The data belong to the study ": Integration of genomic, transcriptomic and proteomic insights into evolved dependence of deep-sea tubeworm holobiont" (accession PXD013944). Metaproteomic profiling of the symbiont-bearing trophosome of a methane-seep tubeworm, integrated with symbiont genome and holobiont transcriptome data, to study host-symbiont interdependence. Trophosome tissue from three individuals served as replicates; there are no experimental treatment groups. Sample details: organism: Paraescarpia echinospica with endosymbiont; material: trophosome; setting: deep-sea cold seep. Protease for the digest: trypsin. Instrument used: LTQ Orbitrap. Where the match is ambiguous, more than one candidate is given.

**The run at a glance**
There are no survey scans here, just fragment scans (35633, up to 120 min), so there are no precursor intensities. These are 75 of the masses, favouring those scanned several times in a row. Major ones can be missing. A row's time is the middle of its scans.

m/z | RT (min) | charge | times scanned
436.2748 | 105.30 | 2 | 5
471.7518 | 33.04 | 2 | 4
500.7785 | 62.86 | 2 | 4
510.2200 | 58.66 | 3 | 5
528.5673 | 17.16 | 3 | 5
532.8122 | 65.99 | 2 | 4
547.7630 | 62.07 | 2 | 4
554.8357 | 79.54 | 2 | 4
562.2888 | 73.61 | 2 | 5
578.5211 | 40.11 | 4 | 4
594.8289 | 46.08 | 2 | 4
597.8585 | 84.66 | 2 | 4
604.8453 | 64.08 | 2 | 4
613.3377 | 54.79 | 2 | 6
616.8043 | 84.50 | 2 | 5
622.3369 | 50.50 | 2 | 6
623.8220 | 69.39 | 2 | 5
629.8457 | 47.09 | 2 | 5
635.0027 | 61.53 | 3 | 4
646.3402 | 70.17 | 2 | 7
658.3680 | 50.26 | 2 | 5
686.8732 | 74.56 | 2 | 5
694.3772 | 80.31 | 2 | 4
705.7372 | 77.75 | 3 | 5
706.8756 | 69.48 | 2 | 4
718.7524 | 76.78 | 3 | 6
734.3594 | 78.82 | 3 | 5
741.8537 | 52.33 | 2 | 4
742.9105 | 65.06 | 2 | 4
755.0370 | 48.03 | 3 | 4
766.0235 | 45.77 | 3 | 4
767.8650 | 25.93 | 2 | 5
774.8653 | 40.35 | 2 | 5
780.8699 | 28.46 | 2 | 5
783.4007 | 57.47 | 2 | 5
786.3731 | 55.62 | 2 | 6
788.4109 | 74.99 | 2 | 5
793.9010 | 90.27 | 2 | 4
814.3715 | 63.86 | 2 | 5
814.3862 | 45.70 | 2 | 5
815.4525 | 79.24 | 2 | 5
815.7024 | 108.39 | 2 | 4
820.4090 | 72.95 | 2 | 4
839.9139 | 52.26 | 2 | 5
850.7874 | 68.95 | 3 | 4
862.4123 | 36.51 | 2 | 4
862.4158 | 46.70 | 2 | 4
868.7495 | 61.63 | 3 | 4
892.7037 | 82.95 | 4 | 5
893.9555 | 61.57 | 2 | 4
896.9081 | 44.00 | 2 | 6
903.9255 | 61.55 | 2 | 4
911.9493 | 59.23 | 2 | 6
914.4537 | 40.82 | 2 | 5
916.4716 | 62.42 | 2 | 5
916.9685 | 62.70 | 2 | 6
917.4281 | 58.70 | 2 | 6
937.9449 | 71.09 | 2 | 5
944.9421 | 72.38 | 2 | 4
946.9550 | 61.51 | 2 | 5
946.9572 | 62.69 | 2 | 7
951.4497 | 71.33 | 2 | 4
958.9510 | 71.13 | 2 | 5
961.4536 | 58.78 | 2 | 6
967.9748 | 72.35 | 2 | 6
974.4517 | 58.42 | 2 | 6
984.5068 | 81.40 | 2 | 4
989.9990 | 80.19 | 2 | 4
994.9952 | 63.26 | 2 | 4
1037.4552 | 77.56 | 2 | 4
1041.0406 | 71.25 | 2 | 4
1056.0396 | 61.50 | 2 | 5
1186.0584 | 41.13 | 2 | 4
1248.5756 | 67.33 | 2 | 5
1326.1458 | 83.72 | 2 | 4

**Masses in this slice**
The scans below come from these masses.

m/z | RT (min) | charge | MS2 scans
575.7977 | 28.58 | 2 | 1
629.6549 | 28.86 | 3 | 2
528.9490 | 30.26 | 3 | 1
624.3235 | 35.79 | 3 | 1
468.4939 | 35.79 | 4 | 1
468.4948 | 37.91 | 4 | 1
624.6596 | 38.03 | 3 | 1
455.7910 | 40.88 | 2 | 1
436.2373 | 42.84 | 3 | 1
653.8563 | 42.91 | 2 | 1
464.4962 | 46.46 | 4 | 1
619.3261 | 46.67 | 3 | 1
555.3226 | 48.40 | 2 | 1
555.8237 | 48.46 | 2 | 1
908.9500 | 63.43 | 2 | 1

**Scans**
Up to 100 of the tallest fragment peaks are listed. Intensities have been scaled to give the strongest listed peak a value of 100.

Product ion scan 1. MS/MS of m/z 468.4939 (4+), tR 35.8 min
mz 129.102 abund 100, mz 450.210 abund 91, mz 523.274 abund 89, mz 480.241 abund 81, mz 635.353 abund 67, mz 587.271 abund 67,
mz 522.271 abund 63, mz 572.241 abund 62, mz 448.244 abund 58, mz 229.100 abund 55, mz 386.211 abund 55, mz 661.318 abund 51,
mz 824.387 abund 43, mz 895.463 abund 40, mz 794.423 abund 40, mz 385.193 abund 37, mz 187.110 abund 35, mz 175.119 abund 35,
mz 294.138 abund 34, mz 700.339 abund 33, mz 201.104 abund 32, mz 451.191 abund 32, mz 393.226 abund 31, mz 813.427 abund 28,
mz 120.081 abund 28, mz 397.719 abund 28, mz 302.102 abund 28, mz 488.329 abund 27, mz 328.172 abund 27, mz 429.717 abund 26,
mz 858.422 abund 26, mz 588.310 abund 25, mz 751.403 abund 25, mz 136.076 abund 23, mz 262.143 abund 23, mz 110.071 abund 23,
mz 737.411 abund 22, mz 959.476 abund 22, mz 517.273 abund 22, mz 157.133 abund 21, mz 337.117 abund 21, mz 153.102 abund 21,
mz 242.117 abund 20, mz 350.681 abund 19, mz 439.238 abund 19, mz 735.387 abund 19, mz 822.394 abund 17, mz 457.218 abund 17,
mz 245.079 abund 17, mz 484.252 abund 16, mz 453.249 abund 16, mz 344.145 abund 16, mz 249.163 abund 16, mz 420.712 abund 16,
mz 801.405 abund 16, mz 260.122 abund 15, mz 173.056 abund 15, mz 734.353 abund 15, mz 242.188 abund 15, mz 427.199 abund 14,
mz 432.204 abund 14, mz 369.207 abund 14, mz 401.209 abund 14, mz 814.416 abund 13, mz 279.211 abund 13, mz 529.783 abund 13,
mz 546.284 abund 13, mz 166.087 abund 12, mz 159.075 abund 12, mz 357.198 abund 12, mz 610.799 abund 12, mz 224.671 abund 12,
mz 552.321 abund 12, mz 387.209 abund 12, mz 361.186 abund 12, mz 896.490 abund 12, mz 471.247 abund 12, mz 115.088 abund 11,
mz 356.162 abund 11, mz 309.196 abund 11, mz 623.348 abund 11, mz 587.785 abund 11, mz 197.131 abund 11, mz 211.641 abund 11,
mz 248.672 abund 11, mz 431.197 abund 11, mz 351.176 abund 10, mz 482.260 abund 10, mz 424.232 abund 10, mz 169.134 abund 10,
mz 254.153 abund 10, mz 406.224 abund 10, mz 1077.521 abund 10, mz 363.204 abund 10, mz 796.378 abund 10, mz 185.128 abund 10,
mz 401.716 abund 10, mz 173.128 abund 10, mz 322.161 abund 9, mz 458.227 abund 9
Ranked matches:
#1 LKPMVEDVTGTLHQM(+15.99)R (99%)
Annotation: 450.210 is y3 | 523.274 is y4-64 | 480.241 is y8^2 | 587.271 is y4 | 572.241 is int(PMVED) | 448.244 is y8-64^2 | 895.463 is b8-17 | 794.423 is y7-64 | 175.119 is y1 | 294.138 is y4^2 | 813.427 is b7 | 397.719 is y7-64^2 | 429.717 is y7^2 | 858.422 is y7 | 262.143 is y4-64^2 | 110.071 is imm(H) | 737.411 is y6-64 | 959.476 is y8 | 517.273 is b14^3 | 350.681 is y5^2 | 453.249 is b4-17 | 344.145 is int(VED) | 420.712 is y7-18^2 | 801.405 is y6 | 260.122 is int(TGT) | 242.188 is b2 | 432.204 is y3-18 | 369.207 is y6-64^2 | 401.209 is y6^2 | 529.783 is y9^2 | 357.198 is int(KPM) | 552.321 is b5-17 | 796.378 is b7-17

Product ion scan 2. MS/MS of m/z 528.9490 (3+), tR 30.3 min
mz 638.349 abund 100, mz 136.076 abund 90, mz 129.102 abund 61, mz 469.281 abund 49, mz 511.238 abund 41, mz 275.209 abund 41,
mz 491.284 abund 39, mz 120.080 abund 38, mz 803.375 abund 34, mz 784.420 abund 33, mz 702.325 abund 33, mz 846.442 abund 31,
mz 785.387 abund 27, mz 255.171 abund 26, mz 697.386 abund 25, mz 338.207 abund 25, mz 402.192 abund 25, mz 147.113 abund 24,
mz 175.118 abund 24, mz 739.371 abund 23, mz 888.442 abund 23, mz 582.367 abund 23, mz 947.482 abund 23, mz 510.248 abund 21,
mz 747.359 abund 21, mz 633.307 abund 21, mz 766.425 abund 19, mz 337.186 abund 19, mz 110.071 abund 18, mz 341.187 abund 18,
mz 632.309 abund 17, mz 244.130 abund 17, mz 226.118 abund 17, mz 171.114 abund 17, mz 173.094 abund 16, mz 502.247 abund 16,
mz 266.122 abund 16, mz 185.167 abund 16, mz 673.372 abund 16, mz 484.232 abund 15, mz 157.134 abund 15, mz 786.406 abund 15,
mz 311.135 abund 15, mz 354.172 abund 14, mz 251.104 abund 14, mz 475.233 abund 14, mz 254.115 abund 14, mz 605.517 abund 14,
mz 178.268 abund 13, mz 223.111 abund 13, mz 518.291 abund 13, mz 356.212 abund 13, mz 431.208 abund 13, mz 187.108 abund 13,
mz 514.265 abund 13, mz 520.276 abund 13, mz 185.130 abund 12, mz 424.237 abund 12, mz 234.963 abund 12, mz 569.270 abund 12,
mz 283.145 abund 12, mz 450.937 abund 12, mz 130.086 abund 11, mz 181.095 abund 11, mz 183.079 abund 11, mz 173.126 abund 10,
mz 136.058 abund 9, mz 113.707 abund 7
Ranked matches:
#1 KPTAALDSYFTDKK (99%)
Annotation: 638.349 is y5 | 136.076 is imm(Y) | 129.102 is y1-18 | 469.281 is b5 | 275.209 is y2 | 491.284 is y4 | 120.080 is imm(F) | 784.420 is b8 | 697.386 is b7 | 147.113 is y1 | 888.442 is y7 | 582.367 is b6 | 947.482 is b9 | 244.130 is int(TAA) | 226.118 is int(TAA-18) | 502.247 is y8^2 | 187.108 is y3-17^2 | 130.086 is y1-17

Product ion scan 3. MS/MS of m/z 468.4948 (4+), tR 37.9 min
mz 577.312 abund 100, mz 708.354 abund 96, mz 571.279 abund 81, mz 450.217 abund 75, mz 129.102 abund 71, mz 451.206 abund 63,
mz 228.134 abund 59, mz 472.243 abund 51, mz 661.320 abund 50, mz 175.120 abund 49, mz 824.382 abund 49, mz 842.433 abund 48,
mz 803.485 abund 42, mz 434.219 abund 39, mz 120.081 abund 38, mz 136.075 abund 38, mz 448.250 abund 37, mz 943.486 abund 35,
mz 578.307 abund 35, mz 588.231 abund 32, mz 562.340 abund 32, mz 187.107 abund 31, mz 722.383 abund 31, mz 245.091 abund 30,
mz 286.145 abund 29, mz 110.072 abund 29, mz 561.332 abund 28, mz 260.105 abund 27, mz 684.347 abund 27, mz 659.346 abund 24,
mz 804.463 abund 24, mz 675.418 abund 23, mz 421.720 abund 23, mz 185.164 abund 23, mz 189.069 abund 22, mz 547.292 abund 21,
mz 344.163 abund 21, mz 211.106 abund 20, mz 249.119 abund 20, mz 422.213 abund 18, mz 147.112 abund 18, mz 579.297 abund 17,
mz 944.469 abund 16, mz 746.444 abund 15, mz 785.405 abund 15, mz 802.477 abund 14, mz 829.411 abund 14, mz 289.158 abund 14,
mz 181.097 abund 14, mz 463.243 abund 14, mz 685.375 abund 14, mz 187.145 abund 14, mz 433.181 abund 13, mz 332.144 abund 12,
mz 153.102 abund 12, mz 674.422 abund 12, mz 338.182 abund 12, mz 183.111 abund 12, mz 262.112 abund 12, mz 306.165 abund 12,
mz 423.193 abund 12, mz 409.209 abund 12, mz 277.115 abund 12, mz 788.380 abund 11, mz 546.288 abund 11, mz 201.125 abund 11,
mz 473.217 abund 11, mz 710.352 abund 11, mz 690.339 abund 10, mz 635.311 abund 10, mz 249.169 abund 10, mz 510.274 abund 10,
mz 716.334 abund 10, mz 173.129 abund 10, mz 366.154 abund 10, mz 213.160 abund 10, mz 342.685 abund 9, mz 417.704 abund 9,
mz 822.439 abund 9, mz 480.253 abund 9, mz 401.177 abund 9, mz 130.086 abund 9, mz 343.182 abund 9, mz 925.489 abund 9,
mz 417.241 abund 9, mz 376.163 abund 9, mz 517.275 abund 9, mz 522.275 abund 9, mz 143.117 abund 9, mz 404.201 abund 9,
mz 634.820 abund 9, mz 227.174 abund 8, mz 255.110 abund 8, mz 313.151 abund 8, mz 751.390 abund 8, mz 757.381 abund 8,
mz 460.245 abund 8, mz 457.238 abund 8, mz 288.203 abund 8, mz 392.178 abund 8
Ranked matches:
#1 LKPM(+15.99)VEDVTGTLHQMR (99%)
Annotation: 571.279 is y4 | 472.243 is y8^2 | 175.120 is y1 | 842.433 is y7 | 434.219 is y3 | 943.486 is y8 | 588.231 is int(PM(+15.99)VED) | 286.145 is y4^2 | 110.072 is imm(H) | 421.720 is y7^2 | 344.163 is int(PM(+15.99)V) | 579.297 is y10^2 | 785.405 is y6 | 829.411 is b7 | 463.243 is y8-18^2 | 306.165 is y2 | 635.311 is y11-17^2 | 342.685 is y5^2

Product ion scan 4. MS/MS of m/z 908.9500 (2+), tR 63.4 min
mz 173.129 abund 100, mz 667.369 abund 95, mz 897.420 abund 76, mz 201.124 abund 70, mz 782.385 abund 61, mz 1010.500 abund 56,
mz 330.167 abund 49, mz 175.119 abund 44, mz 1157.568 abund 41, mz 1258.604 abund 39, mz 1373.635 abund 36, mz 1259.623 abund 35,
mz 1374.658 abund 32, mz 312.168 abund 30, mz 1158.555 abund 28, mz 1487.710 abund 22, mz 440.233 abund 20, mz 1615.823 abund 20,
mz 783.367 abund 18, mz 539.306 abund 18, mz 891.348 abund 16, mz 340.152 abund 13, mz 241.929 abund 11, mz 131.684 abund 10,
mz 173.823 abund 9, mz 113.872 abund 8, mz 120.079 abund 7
Ranked matches:
#1 TVELDTFLDDGAVQHR selected as M+1 (99%)
Annotation: 173.129 is a2 | 667.369 is y6 | 897.420 is y8 | 201.124 is b2 | 782.385 is y7 | 1010.500 is y9 | 330.167 is b3 | 175.119 is y1 | 1157.568 is y10 | 1258.604 is y11 | 1373.635 is y12 | 1487.710 is b14-17 | 440.233 is y3 | 539.306 is y4 | 120.079 is imm(F)

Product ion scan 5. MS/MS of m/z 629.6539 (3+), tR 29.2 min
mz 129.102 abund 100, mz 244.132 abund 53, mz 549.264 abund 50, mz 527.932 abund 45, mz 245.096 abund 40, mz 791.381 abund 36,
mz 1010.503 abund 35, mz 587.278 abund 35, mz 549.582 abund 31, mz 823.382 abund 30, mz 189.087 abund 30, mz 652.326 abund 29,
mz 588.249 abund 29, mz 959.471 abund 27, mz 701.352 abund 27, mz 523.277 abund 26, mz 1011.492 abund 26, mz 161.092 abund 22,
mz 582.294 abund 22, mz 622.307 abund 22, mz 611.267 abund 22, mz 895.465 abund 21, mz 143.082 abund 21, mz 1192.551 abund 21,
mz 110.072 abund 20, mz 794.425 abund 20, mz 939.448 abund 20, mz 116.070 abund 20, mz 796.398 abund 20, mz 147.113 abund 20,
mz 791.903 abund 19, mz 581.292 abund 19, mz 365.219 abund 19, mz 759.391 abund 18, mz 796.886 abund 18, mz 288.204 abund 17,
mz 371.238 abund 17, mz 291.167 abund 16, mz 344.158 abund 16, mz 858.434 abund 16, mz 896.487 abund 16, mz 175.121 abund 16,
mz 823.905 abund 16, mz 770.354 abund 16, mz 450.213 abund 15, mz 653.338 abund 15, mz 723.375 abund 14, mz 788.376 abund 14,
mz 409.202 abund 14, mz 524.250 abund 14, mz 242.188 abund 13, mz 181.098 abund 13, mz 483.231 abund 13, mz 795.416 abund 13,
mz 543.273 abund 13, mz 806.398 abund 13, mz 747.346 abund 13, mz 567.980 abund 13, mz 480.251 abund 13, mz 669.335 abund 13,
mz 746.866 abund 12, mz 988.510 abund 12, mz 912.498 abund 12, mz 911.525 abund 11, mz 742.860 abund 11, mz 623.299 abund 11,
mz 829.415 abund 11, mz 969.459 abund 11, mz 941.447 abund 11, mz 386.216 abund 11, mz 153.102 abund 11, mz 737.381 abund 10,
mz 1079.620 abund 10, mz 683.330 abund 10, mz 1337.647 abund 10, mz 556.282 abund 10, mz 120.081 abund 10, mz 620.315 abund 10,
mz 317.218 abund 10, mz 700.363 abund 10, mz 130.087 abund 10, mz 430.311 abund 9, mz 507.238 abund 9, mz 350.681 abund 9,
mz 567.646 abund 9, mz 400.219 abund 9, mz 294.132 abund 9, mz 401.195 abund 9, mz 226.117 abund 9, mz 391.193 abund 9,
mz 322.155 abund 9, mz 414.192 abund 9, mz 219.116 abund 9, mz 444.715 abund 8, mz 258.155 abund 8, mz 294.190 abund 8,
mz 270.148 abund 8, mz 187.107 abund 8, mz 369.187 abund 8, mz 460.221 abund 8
Against scan 3, this peptide measures about 15.99 Da heavier. The peaks in common include that scan's b7 and y1. Shifted by that mass, divided by the ion's charge: that scan's y2 to 322.155, y3 to 450.213, y4 to 587.278, y5^2 to 350.681, y7 to 858.434.
Ranked matches:
#1 LKPM(+15.99)VEDVTGTLHQM(+15.99)R (90%)
Annotation: 549.264 is y14^3 | 587.278 is y4 | 823.382 is y14^2 | 959.471 is y8 | 701.352 is y12^2 | 523.277 is y4-64 | 110.072 is imm(H) | 858.434 is y7 | 175.121 is y1 | 450.213 is y3 | 242.188 is b2 | 480.251 is y8^2 | 829.415 is b7 | 941.447 is y8-18 | 386.216 is y3-64 | 683.330 is y5-17 | 700.363 is y5 | 350.681 is y5^2 | 322.155 is y2 | 258.155 is y2-64

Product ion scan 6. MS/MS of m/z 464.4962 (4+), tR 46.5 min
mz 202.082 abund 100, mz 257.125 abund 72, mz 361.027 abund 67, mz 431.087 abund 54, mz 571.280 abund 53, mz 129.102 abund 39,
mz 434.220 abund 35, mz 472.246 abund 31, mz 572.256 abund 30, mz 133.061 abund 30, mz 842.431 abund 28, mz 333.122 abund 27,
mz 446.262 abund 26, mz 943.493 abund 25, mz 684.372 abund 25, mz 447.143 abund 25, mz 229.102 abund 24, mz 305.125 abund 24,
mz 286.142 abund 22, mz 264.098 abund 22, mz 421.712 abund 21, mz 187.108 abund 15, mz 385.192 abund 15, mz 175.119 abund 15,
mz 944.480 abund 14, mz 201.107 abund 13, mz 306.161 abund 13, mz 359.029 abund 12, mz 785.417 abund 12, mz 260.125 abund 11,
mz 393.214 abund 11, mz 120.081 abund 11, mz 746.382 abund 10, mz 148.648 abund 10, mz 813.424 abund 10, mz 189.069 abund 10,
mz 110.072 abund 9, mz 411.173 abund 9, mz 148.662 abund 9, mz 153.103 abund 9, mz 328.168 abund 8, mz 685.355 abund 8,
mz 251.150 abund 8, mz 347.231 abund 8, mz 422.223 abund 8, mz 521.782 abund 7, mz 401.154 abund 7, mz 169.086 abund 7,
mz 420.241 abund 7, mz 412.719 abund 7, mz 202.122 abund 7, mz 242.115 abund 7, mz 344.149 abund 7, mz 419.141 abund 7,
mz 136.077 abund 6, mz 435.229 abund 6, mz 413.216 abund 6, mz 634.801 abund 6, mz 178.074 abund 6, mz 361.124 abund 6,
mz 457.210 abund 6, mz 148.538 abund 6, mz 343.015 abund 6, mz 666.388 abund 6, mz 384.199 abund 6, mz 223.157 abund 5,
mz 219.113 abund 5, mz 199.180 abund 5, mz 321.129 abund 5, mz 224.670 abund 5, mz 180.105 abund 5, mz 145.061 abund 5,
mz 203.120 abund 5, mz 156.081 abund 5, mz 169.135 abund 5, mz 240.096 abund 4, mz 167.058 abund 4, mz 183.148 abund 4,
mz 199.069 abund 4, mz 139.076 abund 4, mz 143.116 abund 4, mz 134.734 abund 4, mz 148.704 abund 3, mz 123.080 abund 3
Against scan 1, this peptide measures about 15.99 Da lighter. Recurring here: that scan's b7 and y1. Shifted by that mass, divided by the ion's charge: scan 1's y3 to 434.220, y4 to 571.280, y4^2 to 286.142, y6 to 785.417, y6^2 to 393.214.
Ranked matches:
#1 LKPMVEDVTGTLHQMR (99%)
Annotation: 571.280 is y4 | 434.220 is y3 | 472.246 is y8^2 | 842.431 is y7 | 943.493 is y8 | 684.372 is y5 | 286.142 is y4^2 | 421.712 is y7^2 | 175.119 is y1 | 306.161 is y2 | 785.417 is y6 | 260.125 is int(TGT) | 393.214 is y6^2 | 813.424 is b7 | 110.072 is imm(H) | 328.168 is int(PMV) | 521.782 is y9^2 | 412.719 is y7-18^2 | 242.115 is int(TGT-18) | 344.149 is int(VED) | 413.216 is y7-17^2 | 634.801 is y11-18^2 | 384.199 is y6-18^2

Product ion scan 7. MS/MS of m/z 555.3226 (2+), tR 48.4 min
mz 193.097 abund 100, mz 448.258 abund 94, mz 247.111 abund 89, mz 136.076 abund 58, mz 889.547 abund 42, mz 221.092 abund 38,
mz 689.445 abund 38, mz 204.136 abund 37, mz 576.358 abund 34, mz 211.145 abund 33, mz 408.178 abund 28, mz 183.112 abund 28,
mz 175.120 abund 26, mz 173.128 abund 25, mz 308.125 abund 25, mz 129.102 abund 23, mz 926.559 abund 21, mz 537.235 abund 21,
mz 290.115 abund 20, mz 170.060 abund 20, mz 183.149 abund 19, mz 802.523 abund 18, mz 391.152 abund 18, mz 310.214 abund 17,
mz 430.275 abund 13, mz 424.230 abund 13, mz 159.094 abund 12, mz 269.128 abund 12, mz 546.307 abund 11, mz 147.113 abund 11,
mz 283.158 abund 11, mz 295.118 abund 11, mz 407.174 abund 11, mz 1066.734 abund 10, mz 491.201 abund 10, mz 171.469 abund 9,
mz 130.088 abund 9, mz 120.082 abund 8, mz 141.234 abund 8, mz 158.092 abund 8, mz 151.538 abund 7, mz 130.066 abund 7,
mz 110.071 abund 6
Ranked matches:
#1 GYSLLKPFGK (99%)
Annotation: 193.097 is a2 | 448.258 is y4 | 136.076 is imm(Y) | 889.547 is y8 | 221.092 is b2 | 689.445 is y6 | 204.136 is y2 | 576.358 is y5 | 308.125 is b3 | 129.102 is y1-18 | 290.115 is b3-18 | 802.523 is y7 | 546.307 is parent-18^2 | 147.113 is y1 | 130.088 is y1-17 | 120.082 is imm(F)

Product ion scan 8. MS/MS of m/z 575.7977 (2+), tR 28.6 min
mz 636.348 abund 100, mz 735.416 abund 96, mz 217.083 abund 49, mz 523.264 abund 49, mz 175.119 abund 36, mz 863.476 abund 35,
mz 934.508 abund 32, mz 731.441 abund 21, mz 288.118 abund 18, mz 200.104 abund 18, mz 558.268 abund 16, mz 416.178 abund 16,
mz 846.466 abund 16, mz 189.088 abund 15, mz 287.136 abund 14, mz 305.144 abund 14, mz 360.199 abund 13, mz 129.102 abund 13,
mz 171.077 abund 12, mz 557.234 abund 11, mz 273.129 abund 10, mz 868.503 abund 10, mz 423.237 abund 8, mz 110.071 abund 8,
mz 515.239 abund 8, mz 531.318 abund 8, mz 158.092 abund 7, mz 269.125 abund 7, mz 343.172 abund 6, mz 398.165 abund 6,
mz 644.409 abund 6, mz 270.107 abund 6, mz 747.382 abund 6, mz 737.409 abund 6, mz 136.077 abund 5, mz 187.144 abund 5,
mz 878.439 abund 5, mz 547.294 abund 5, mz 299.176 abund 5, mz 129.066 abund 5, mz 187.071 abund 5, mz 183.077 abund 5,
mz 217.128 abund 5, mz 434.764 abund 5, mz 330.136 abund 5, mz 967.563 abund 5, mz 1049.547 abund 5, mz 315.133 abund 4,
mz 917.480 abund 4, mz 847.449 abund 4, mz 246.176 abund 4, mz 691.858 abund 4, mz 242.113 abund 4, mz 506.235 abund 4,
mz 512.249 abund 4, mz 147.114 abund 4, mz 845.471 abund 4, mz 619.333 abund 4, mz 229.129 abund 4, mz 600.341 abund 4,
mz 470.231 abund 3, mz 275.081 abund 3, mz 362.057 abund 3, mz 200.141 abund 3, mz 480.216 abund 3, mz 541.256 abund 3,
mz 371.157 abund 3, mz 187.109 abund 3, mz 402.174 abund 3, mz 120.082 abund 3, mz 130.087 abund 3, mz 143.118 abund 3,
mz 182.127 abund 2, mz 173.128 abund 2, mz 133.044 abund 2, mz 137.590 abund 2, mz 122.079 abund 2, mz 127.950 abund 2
Ranked matches:
#1 TDAQVLYNAR (99%)
Annotation: 636.348 is y5 | 735.416 is y6 | 217.083 is b2 | 523.264 is y4 | 175.119 is y1 | 863.476 is y7 | 934.508 is y8 | 288.118 is b3 | 200.104 is int(AQ) | 416.178 is b4 | 189.088 is a2 | 360.199 is y3 | 158.092 is y1-17 | 343.172 is y3-17 | 398.165 is b4-18 | 270.107 is b3-18 | 136.077 is imm(Y) | 187.071 is int(DA) | 1049.547 is y9 | 315.133 is int(DAQ) | 917.480 is y8-17 | 506.235 is y4-17 | 229.129 is y2-17

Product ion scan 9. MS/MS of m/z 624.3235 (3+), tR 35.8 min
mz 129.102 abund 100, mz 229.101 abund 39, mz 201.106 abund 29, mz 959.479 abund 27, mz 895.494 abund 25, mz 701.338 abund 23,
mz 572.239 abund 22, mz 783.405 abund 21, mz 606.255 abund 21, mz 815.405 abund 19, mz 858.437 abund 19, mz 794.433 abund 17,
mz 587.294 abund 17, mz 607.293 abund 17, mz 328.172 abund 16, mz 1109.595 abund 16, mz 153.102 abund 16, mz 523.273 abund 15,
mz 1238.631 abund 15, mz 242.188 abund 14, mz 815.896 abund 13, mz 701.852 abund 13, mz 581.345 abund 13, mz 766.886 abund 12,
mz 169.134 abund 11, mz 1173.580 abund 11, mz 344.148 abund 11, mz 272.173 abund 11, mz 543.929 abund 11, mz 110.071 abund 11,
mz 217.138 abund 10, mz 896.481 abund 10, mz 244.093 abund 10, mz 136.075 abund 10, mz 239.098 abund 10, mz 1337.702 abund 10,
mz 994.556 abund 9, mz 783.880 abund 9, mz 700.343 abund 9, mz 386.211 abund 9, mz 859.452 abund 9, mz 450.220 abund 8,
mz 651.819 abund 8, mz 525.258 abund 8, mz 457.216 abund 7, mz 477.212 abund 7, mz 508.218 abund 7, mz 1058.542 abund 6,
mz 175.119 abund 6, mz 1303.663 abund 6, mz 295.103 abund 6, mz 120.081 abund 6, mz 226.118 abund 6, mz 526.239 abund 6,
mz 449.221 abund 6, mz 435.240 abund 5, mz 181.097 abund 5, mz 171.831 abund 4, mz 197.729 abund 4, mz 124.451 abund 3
The same neutral mass as scan 1, at another charge and at about the same time. The peaks in common include that scan's b2, y1, y3, y7 and y8.
Ranked matches:
#1 LKPMVEDVTGTLHQM(+15.99)R (99%)
Annotation: 959.479 is y8 | 701.338 is y12^2 | 783.405 is y6-18 | 815.405 is y14^2 | 858.437 is y7 | 794.433 is y7-64 | 587.294 is y10^2 | 328.172 is int(PMV) | 1238.631 is y11-64 | 242.188 is b2 | 766.886 is b14-17^2 | 1173.580 is y10 | 344.148 is int(VED) | 110.071 is imm(H) | 1337.702 is y12-64 | 994.556 is y9-64 | 700.343 is y5 | 450.220 is y3 | 651.819 is y11^2 | 457.216 is int(PMVE) | 1058.542 is y9 | 175.119 is y1

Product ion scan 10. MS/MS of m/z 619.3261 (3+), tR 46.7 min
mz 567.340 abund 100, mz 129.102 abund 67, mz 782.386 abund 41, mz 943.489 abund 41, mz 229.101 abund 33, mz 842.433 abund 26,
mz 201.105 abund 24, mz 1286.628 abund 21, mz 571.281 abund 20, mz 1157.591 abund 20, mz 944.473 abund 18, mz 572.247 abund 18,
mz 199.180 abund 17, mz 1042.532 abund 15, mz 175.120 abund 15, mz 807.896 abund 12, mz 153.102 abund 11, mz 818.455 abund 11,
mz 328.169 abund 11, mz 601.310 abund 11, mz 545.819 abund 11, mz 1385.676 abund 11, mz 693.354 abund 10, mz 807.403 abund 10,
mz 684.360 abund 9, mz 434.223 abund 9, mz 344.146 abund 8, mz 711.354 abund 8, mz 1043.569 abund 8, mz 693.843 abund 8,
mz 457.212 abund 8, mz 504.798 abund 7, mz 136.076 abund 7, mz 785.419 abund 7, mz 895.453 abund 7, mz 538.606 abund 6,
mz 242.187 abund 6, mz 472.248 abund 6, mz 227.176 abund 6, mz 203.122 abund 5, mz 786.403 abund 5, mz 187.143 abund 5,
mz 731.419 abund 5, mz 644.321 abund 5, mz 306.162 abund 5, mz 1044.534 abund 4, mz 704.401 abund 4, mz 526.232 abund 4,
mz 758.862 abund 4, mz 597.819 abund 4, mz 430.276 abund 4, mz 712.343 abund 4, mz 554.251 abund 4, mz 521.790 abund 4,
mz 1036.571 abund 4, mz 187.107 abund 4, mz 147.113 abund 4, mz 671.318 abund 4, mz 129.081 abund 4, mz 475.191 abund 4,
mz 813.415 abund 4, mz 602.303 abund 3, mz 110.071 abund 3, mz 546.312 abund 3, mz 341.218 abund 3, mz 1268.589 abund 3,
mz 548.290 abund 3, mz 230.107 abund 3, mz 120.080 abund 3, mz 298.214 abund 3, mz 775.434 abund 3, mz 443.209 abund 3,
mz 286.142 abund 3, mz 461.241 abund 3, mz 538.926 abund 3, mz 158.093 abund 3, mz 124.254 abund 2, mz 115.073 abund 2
Ranked matches:
#1 LKPMVEDVTGTLHQMR selected as M+1 (99%)
Annotation: 943.489 is y8 | 842.433 is y7 | 1286.628 is y11 | 571.281 is y4 | 1157.591 is y10 | 572.247 is int(PMVED) | 1042.532 is y9 | 175.120 is y1 | 328.169 is int(PMV) | 1385.676 is y12 | 693.354 is y12^2 | 807.403 is y14^2 | 684.360 is y5 | 434.223 is y3 | 344.146 is int(VED) | 457.212 is int(PMVE) | 785.419 is y6 | 895.453 is b8-17 | 242.187 is b2 | 472.248 is y8^2 | 306.162 is y2 | 758.862 is y13^2 | 554.251 is y4-17 | 521.790 is y9^2 | 475.191 is int(MVED) | 813.415 is b7 | 110.071 is imm(H) | 1268.589 is y11-18 | 286.142 is y4^2 | 158.093 is y1-17

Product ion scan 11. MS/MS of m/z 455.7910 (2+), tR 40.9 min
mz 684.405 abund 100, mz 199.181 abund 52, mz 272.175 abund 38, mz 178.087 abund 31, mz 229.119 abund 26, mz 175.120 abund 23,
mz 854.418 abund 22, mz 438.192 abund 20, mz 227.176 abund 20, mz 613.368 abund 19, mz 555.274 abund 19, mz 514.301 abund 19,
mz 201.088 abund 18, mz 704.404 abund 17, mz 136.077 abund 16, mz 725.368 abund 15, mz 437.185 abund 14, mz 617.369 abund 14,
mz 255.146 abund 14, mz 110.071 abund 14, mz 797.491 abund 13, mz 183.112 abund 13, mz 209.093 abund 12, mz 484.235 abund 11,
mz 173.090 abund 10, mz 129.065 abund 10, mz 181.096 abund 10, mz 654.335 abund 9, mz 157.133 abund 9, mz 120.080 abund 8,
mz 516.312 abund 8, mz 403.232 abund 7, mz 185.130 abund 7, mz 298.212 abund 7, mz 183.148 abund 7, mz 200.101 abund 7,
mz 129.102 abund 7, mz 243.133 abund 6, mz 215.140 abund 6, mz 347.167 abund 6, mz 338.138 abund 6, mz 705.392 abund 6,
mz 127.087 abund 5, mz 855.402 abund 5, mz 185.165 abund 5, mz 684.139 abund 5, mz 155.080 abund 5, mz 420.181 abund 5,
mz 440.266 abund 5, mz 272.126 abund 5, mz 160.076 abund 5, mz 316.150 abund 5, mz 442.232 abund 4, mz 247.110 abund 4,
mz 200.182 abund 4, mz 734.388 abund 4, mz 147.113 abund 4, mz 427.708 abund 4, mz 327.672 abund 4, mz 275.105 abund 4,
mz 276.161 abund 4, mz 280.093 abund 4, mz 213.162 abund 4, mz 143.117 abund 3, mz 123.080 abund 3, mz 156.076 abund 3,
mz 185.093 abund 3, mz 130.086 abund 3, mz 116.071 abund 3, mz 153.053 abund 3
Ranked matches:
#1 IIAVLEPR (98%)
Annotation: 684.405 is y6 | 199.181 is a2 | 272.175 is y2 | 175.120 is y1 | 227.176 is b2 | 613.368 is y5 | 514.301 is y4 | 255.146 is y2-17 | 797.491 is y7 | 298.212 is b3

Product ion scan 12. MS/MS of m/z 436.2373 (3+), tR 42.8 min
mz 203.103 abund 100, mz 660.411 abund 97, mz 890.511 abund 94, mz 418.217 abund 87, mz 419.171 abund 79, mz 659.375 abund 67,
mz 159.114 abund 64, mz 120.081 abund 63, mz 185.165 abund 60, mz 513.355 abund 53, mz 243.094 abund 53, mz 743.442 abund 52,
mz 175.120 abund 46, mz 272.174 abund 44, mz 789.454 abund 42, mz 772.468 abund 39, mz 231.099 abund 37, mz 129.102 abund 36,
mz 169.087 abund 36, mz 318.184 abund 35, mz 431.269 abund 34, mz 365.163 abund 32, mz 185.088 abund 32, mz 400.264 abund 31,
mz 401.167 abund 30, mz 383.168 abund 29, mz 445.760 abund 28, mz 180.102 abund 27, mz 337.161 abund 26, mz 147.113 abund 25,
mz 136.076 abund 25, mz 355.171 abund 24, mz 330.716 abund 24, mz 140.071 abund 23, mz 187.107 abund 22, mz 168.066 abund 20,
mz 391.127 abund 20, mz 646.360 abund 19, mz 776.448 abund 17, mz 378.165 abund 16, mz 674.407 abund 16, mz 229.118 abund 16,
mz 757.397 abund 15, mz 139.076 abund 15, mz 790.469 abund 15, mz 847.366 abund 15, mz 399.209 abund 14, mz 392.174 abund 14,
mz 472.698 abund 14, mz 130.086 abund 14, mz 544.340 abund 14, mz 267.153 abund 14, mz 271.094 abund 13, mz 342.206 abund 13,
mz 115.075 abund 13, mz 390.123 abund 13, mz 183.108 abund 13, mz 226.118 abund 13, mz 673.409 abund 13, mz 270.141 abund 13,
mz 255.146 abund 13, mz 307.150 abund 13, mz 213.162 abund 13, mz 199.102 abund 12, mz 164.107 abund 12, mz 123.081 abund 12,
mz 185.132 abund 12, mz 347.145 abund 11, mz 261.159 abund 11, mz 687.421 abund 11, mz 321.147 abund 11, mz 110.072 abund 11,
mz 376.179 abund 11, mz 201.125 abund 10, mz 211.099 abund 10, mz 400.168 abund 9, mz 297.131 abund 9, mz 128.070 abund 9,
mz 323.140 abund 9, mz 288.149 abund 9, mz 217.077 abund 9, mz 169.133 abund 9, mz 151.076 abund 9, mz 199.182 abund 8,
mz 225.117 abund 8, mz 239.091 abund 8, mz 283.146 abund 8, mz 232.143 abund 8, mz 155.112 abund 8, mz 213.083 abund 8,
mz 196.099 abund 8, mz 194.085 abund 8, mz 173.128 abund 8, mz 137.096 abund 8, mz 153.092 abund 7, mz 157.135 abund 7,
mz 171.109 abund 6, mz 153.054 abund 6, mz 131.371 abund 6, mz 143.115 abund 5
Ranked matches:
#1 TESVTEFLKPR (90%)
Annotation: 203.103 is a2 | 660.411 is y5 | 890.511 is y7 | 120.081 is imm(F) | 513.355 is y4 | 175.120 is y1 | 272.174 is y2 | 789.454 is y6 | 231.099 is b2 | 400.264 is y3 | 445.760 is y7^2 | 330.716 is y5^2 | 378.165 is int(TEF) | 255.146 is y2-17 | 213.083 is b2-18

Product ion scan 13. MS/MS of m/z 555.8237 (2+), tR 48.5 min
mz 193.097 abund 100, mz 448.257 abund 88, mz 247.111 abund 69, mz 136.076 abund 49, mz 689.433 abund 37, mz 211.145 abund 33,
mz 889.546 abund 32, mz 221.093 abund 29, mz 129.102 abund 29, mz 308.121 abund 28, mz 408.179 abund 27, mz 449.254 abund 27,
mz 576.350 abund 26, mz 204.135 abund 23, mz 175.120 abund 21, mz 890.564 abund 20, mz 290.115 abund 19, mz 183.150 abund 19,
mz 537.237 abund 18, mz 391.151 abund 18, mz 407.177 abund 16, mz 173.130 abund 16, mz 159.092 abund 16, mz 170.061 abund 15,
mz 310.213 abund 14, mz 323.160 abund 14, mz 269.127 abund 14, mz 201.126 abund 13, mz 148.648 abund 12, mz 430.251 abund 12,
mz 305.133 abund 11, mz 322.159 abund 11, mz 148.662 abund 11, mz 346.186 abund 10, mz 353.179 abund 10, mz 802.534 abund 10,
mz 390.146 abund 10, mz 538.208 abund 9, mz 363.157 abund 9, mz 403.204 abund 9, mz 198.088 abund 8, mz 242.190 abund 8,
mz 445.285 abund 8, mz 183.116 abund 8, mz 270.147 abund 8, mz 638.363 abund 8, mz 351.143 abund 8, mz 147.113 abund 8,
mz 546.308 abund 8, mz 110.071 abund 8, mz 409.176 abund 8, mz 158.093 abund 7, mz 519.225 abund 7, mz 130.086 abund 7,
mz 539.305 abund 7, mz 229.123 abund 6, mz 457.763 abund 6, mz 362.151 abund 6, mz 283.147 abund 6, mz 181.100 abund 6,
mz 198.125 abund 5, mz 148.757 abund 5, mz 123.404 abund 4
Ranked matches:
#1 GYSLLKPFGK selected as M+1 (99%)
Annotation: 193.097 is a2 | 448.257 is y4 | 136.076 is imm(Y) | 689.433 is y6 | 889.546 is y8 | 221.093 is b2 | 129.102 is y1-18 | 308.121 is b3 | 576.350 is y5 | 204.135 is y2 | 290.115 is b3-18 | 802.534 is y7 | 403.204 is b4-18 | 445.285 is y8^2 | 147.113 is y1 | 546.308 is parent-18^2 | 130.086 is y1-17

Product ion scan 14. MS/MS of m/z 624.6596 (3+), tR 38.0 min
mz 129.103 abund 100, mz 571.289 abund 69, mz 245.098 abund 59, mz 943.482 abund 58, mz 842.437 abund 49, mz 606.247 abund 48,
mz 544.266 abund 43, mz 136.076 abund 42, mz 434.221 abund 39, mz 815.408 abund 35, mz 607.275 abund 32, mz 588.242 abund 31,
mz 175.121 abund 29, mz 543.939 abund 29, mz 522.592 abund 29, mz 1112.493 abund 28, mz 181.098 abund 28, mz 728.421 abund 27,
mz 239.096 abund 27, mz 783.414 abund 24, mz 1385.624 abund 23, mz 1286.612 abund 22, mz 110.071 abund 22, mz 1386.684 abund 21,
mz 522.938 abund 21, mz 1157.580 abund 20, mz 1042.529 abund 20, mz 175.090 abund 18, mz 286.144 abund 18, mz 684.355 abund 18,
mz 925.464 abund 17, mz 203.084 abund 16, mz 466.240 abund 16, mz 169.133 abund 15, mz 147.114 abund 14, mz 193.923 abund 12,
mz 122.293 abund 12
Ranked matches:
#1 LKPM(+15.99)VEDVTGTLHQMR selected as M+1 (98%)
Annotation: 571.289 is y4 | 943.482 is y8 | 842.437 is y7 | 434.221 is y3 | 815.408 is y14^2 | 175.121 is y1 | 783.414 is b14^2 | 1286.612 is y11 | 110.071 is imm(H) | 1157.580 is y10 | 286.144 is y4^2 | 684.355 is y5 | 925.464 is y8-18

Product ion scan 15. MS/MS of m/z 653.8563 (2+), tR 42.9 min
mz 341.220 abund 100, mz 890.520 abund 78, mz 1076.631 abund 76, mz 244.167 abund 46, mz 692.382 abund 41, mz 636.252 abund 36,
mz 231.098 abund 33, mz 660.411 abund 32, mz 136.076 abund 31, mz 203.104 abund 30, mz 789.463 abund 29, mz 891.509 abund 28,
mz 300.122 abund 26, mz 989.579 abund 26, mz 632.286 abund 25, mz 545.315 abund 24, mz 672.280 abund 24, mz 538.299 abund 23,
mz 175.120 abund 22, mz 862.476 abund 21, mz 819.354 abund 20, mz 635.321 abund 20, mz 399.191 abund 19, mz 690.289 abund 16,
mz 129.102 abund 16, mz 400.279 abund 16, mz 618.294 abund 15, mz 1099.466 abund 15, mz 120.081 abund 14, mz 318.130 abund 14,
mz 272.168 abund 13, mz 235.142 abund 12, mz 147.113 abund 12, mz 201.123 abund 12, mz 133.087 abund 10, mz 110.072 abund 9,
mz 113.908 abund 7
Same neutral mass as scan 12, at another charge and at about the same time. The peaks in common include that scan's b2, y1, y6 and y7.
Ranked matches:
#1 TESVTEFLKPR (99%)
Annotation: 890.520 is y7 | 231.098 is b2 | 203.104 is a2 | 789.463 is y6 | 300.122 is b3-18 | 989.579 is y8 | 175.120 is y1 | 399.191 is b4-18 | 120.081 is imm(F) | 318.130 is b3 | 201.123 is int(VT)

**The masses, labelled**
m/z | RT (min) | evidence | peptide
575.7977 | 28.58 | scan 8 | TDAQVLYNAR
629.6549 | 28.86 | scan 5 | LKPM(+15.99)VEDVTGTLHQM(+15.99)R
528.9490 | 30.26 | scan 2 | KPTAALDSYFTDKK
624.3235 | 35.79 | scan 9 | LKPMVEDVTGTLHQM(+15.99)R
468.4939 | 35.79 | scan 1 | LKPMVEDVTGTLHQM(+15.99)R
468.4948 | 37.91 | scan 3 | LKPM(+15.99)VEDVTGTLHQMR
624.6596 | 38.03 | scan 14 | LKPM(+15.99)VEDVTGTLHQMR selected as M+1
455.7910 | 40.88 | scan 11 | IIAVLEPR
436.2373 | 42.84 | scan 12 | TESVTEFLKPR
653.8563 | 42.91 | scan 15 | TESVTEFLKPR
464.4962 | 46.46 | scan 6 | LKPMVEDVTGTLHQMR
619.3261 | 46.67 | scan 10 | LKPMVEDVTGTLHQMR selected as M+1
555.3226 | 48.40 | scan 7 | GYSLLKPFGK
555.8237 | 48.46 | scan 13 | GYSLLKPFGK selected as M+1
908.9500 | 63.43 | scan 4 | TVELDTFLDDGAVQHR selected as M+1